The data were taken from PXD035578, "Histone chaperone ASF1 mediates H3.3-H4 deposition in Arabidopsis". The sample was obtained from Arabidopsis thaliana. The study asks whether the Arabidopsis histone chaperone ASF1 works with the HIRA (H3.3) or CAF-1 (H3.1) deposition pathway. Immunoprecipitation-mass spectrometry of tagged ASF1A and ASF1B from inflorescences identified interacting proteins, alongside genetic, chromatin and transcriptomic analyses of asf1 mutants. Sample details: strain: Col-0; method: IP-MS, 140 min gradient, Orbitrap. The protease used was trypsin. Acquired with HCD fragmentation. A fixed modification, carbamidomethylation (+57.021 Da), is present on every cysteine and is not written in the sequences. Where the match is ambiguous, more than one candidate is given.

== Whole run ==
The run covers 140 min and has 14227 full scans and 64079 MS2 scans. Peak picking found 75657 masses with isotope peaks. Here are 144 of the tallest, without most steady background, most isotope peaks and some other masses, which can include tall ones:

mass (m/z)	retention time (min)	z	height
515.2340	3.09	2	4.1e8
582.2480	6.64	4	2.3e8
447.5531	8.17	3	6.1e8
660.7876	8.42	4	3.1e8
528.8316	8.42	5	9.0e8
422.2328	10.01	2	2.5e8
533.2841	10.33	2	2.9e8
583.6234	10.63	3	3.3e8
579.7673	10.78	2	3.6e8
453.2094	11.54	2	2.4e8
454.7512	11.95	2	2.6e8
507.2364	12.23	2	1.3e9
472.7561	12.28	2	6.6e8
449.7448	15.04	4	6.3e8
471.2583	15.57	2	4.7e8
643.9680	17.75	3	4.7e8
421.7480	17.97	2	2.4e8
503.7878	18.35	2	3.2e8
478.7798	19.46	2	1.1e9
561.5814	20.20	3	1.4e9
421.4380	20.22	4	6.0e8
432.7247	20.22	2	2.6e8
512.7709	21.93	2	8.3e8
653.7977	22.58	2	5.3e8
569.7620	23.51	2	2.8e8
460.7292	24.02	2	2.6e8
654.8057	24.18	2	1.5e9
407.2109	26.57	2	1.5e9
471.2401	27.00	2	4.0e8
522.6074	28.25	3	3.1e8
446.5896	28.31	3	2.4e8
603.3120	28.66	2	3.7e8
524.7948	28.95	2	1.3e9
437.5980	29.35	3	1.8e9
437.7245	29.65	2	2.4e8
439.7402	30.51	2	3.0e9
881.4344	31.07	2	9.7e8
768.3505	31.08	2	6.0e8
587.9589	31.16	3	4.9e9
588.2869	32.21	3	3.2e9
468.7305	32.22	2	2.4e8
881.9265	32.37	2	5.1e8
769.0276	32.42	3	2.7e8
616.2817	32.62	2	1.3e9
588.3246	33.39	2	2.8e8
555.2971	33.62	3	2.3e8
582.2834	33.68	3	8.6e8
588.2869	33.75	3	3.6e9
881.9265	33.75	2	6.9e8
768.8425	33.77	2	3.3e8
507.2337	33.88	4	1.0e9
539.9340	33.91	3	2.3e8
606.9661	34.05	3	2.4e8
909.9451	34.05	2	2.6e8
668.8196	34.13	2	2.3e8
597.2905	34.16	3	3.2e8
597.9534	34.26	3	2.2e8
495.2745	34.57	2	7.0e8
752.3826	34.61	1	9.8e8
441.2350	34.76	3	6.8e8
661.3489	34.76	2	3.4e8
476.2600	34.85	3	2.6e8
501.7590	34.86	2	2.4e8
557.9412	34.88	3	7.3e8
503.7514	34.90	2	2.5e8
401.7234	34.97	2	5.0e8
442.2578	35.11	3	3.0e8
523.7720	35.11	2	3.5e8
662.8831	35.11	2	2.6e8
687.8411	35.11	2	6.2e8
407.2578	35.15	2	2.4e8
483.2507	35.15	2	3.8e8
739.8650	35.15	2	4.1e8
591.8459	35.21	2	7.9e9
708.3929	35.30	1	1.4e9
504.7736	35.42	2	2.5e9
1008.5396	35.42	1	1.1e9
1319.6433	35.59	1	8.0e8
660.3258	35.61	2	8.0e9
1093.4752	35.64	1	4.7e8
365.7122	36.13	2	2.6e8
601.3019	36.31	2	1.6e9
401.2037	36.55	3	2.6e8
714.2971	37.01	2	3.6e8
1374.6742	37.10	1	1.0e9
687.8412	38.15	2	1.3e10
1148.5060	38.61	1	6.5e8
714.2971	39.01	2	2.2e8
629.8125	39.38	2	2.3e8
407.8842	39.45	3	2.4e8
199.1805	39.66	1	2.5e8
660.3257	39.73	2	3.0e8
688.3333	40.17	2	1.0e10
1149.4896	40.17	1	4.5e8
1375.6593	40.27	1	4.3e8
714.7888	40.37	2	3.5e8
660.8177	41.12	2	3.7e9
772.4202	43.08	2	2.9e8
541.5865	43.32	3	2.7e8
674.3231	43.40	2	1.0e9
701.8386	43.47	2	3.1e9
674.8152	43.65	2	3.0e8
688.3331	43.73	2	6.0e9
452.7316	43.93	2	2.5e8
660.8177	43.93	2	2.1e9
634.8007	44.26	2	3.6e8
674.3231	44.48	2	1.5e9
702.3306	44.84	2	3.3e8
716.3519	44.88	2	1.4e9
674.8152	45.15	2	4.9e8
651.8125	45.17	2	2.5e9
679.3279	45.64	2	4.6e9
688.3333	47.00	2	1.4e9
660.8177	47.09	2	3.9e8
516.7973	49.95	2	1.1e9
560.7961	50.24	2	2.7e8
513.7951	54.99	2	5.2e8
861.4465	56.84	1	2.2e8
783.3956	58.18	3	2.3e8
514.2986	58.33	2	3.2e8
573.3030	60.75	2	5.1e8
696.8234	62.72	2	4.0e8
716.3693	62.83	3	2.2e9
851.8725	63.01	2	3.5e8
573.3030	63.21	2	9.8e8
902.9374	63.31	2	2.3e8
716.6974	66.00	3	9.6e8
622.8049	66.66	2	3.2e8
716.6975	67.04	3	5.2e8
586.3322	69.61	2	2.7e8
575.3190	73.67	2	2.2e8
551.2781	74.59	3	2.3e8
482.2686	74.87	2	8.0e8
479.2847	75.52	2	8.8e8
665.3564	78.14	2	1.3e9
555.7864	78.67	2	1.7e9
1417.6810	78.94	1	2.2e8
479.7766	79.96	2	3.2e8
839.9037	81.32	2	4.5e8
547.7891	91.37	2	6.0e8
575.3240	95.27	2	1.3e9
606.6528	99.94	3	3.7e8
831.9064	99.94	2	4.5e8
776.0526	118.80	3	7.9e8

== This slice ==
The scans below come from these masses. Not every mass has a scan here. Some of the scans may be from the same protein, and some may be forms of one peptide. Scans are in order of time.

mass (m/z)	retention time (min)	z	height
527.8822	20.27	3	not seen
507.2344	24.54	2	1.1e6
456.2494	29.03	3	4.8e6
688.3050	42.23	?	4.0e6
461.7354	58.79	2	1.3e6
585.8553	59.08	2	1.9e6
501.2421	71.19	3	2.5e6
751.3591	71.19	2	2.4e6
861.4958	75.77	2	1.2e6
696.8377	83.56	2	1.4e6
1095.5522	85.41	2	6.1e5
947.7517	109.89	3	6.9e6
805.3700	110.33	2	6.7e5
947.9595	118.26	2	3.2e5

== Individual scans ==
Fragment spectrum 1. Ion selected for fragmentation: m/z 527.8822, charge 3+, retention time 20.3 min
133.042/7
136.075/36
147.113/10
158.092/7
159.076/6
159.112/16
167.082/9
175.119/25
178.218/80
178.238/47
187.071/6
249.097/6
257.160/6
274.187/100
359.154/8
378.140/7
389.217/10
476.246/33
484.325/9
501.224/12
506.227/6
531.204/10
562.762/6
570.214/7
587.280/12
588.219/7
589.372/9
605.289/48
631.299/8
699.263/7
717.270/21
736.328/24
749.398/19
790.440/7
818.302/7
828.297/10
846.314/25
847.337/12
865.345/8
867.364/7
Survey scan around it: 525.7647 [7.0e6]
Likeliest peptide: KDDGDGEEMESDVR
ID confidence: confident
From: hypothetical protein (AT9943_LOCUS14558, A0A7G2EWL1)
Fragment assignments:
y1-17: 158.092
internal-GE-28: 159.076
y1: 175.119
internal-GE: 187.071
y2-17: 257.160
y2: 274.187
b3: 359.154
y3: 389.217
y4: 476.246
b5: 531.204
b6-18: 570.214
y5-18: 587.280
y5: 605.289
b7-18: 699.263
b7: 717.270
y6: 736.328
b8-18: 828.297
b8: 846.314

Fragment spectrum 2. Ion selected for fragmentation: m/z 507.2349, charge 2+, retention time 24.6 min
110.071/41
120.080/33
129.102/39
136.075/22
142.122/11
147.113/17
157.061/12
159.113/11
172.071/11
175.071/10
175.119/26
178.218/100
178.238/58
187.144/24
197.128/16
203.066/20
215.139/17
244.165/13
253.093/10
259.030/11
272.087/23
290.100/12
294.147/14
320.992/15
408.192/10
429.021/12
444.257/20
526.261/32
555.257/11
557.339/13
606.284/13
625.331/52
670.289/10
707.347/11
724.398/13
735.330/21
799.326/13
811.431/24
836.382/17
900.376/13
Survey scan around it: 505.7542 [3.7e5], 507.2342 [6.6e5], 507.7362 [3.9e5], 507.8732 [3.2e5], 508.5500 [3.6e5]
Likeliest peptide: ITEDFNM(ox)K
ID confidence: confident
From: GDSL esterase/lipase EXL6 (EXL6, Q93X94)
Fragment assignments:
F immonium: 120.080
y1-18: 129.102
y1: 147.113
a2: 187.144
b2-18: 197.128
b2: 215.139
y2: 294.147
y3: 408.192
y4: 555.257
b5: 606.284
y5: 670.289
y6-64: 735.330
y6: 799.326
y7-64: 836.382
y7: 900.376

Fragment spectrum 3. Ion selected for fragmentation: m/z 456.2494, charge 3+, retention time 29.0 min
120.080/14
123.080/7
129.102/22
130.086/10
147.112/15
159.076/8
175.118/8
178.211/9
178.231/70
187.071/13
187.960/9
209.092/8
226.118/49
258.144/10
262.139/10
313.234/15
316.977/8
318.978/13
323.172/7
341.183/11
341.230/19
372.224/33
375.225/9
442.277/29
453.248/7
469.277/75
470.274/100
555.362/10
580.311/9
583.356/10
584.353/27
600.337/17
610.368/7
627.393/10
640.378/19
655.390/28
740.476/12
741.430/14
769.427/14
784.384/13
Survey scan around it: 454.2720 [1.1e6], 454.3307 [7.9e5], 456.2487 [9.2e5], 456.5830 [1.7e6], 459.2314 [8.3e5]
Likeliest peptide: RALELGEEPPQK
ID confidence: confident
From: hypothetical protein (AT9943_LOCUS14558, A0A7G2EWL1)
Fragment assignments:
y1-18: 129.102
y1-17: 130.086
y1: 147.112
internal-GE-28: 159.076
internal-GE: 187.071
internal-PQ: 226.118
y2-17: 258.144
a3: 313.234
internal-PPQ: 323.172
b3: 341.230
y3: 372.224
a4: 442.277
b4-17: 453.248
y4: 469.277
b4: 470.274
a5: 555.362
y5-18: 580.311
b5: 583.356
b6: 640.378
a7: 741.430
b7: 769.427
y7: 784.384

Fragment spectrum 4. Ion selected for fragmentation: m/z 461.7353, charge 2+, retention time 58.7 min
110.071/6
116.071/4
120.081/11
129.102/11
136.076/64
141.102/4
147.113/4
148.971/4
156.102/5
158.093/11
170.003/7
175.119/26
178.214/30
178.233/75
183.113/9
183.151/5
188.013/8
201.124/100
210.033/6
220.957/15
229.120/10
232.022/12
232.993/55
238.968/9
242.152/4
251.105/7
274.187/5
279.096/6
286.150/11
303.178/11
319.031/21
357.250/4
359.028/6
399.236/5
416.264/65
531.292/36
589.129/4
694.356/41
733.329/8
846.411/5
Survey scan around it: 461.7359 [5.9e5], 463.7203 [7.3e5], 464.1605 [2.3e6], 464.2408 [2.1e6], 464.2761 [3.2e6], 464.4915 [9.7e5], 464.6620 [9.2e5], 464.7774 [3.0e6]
Likeliest peptide: DLYDLGAR
ID confidence: confident
From: GDSL esterase/lipase EXL6 (EXL6, Q93X94)
Fragment assignments:
Y immonium: 136.076
y1-17: 158.093
y1: 175.119
a2: 201.124
b2: 229.120
internal-LGA: 242.152
internal-YD-28: 251.105
internal-YD: 279.096
y3-17: 286.150
y3: 303.178
y4-17: 399.236
y4: 416.264
y5: 531.292
y6: 694.356

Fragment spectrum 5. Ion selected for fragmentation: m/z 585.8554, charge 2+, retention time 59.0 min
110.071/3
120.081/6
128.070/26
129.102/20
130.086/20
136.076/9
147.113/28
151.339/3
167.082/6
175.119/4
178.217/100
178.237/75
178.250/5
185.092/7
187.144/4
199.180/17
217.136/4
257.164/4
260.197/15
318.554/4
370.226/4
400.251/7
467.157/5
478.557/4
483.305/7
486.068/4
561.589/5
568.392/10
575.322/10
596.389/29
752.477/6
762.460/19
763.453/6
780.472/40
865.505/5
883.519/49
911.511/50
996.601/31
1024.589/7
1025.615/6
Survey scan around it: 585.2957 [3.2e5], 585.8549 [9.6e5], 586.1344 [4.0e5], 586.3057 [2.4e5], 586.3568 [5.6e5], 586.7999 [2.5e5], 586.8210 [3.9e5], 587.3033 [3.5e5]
Likeliest peptide: RNVILPSMIK
ID confidence: confident
From: hypothetical protein (AT9943_LOCUS14558, A0A7G2EWL1)
Fragment assignments:
y1-18: 129.102
y1-17: 130.086
y1: 147.113
internal-PS-18: 167.082
internal-PS: 185.092
y2: 260.197
b4: 483.305
a5: 568.392
y5: 575.322
b5: 596.389
a7: 752.477
b7-18: 762.460
b7-17: 763.453
b7: 780.472
a8: 883.519
b8: 911.511
y9-18: 996.601
b9: 1024.589

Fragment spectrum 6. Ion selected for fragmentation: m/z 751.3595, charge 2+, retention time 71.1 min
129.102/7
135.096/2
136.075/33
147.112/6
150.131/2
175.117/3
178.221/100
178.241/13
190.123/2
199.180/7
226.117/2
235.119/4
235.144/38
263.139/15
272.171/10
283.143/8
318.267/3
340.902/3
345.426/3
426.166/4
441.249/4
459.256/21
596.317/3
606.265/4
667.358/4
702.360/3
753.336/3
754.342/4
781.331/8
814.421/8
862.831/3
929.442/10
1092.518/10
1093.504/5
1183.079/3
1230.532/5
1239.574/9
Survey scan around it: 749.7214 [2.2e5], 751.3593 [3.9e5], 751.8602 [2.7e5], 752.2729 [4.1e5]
Likeliest peptide: YVFYDFAHPSQK
ID confidence: confident
From: GDSL esterase/lipase EXL6 (EXL6, Q93X94)
Fragment assignments:
y1-18: 129.102
Y immonium: 136.075
y1: 147.112
internal-HP: 235.119
a2: 235.144
b2: 263.139
internal-FYD: 426.166
y4-18: 441.249
y4: 459.256
y5: 596.317
y6: 667.358
y7: 814.421
y8: 929.442
y9: 1092.518
y10: 1239.574

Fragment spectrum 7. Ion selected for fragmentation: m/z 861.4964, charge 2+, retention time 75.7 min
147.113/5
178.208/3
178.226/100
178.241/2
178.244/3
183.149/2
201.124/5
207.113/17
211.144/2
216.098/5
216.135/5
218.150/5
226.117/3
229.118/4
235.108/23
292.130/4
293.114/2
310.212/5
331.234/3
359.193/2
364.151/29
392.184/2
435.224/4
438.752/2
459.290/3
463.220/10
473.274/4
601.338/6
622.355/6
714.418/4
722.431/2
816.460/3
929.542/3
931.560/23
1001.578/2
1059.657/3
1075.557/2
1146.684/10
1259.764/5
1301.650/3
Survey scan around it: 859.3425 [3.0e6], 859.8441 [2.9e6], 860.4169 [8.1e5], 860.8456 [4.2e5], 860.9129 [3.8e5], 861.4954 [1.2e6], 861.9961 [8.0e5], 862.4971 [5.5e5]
Likeliest peptide: AYEVISKPIVYQIAK
ID confidence: confident
From: GDSL esterase/lipase EXL6 (EXL6, Q93X94)
Fragment assignments:
y1: 147.113
internal-PI-28: 183.149
y2-17: 201.124
a2: 207.113
internal-PI: 211.144
internal-SK: 216.135
y2: 218.150
internal-EV: 229.118
b2: 235.108
internal-YQ: 292.130
internal-YE: 293.114
internal-PIV: 310.212
y3: 331.234
b3: 364.151
internal-YEV: 392.184
a4: 435.224
y4: 459.290
b4: 463.220
internal-PIVY: 473.274
internal-PIVYQ: 601.338
y5: 622.355
internal-PIVYQI: 714.418
y8: 931.560
b9: 1001.578
y9: 1059.657
y10: 1146.684
y11: 1259.764

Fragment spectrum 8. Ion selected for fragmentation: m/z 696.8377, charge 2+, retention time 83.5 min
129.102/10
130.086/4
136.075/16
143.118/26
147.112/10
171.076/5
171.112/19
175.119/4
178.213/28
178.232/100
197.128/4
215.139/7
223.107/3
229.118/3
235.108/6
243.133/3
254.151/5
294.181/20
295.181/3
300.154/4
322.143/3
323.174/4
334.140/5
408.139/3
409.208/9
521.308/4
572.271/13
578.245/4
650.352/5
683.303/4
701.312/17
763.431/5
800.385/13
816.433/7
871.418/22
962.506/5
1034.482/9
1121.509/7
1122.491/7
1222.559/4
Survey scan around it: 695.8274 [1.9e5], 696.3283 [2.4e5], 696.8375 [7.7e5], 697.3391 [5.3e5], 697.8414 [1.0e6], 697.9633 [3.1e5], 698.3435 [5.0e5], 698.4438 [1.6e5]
Likeliest peptide: GLTSYAVEYDFK
ID confidence: confident
From: GDSL esterase/lipase EXL6 (EXL6, Q93X94)
Fragment assignments:
y1-18: 129.102
y1-17: 130.086
Y immonium: 136.075
a2: 143.118
y1: 147.112
b2: 171.112
internal-LT-18: 197.128
internal-LT: 215.139
internal-VE: 229.118
internal-YA: 235.108
b3-18: 254.151
y2: 294.181
internal-AVE: 300.154
internal-EYD: 408.139
y3: 409.208
y4: 572.271
y5-18: 683.303
y5: 701.312
y6: 800.385
y7: 871.418
y8: 1034.482
y9: 1121.509
y10: 1222.559

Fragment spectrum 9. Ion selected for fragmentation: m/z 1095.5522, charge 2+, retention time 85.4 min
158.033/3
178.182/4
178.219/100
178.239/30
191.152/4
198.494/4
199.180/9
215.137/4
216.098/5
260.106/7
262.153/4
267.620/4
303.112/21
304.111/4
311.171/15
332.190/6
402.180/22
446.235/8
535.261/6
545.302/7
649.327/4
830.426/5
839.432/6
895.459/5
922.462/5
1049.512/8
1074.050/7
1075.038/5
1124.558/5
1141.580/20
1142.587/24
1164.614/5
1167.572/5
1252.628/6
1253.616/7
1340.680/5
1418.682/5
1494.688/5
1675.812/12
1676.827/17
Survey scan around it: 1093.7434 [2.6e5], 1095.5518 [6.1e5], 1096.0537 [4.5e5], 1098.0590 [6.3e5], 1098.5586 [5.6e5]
Likeliest peptide: no confident match

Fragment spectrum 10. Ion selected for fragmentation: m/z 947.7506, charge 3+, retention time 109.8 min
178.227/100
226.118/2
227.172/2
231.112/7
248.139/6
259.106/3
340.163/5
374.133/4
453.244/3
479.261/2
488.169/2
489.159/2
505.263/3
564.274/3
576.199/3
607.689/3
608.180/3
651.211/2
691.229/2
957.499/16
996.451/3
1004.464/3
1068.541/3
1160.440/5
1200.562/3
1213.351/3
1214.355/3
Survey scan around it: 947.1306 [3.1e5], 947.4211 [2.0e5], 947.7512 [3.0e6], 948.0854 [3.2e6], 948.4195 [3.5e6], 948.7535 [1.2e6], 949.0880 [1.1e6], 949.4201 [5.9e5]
Likeliest peptide: unknown

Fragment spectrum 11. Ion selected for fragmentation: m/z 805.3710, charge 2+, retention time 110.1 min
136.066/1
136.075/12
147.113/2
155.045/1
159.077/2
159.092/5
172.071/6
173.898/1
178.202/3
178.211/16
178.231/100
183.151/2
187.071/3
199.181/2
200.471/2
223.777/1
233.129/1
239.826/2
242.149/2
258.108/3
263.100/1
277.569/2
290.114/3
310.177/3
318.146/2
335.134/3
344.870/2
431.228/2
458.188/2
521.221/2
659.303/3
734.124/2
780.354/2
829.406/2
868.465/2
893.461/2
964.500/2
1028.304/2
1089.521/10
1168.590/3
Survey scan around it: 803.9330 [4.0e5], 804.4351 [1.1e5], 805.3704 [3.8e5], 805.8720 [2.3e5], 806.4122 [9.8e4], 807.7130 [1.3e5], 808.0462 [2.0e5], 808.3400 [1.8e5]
Likeliest peptide: GNYWPYGLSFDYK
ID confidence: confident
From: GDSL esterase/lipase EXL6 (EXL6, Q93X94)
Fragment assignments:
Y immonium: 136.075
y1: 147.113
b2-17: 155.045
W immonium: 159.092
b2: 172.071
y2: 310.177
internal-PYG: 318.146
b3: 335.134
internal-PYGL: 431.228
b4: 521.221
y5: 659.303
y7: 829.406
y9: 1089.521

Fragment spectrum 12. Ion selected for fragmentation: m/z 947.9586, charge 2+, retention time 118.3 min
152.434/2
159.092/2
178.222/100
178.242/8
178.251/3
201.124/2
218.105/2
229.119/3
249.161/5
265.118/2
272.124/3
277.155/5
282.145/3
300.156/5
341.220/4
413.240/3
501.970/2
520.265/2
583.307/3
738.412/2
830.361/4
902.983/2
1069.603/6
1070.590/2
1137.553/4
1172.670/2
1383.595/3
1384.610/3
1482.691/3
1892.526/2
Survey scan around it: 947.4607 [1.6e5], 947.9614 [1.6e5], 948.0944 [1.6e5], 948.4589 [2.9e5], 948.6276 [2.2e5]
Likeliest peptide: EVALVNEMNEYDDLLK
ID confidence: fairly confident
From: Small ribosomal subunit protein mS75 (GCD1, Q9LVA9)
Fragment assignments:
a2: 201.124
b2: 229.119
b3-18: 282.145
b3: 300.156
b4: 413.240
y12: 1482.691

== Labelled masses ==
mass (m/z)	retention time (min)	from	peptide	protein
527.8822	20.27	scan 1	KDDGDGEEMESDVR	hypothetical protein (A0A7G2EWL1)
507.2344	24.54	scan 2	ITEDFNM(ox)K	EXL6
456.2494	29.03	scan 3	RALELGEEPPQK	hypothetical protein (A0A7G2EWL1)
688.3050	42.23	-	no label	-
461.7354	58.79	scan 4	DLYDLGAR	EXL6
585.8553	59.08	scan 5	RNVILPSMIK	hypothetical protein (A0A7G2EWL1)
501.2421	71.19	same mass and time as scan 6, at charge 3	YVFYDFAHPSQK	EXL6
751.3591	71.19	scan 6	YVFYDFAHPSQK	EXL6
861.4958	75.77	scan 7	AYEVISKPIVYQIAK	EXL6
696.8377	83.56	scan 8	GLTSYAVEYDFK	EXL6
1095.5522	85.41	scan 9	no label	-
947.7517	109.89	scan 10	no label	-
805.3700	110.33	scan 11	GNYWPYGLSFDYK	EXL6
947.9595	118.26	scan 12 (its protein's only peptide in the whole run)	EVALVNEMNEYDDLLK	GCD1 (rests on one peptide)

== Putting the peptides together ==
- Scans 1, 3 and 5: 3 peptides of hypothetical protein (AT9943_LOCUS14558, A0A7G2EWL1). These scans cover residues 7-20, 31-40 and 73-84 of its 788 residues.
- Scans 2, 4, 6, 7, 8 and 11: 6 peptides of GDSL esterase/lipase EXL6 (EXL6, Q93X94). These scans cover residues 52-64, 203-210, 244-251, 255-266 and 314-340 of its 343 residues.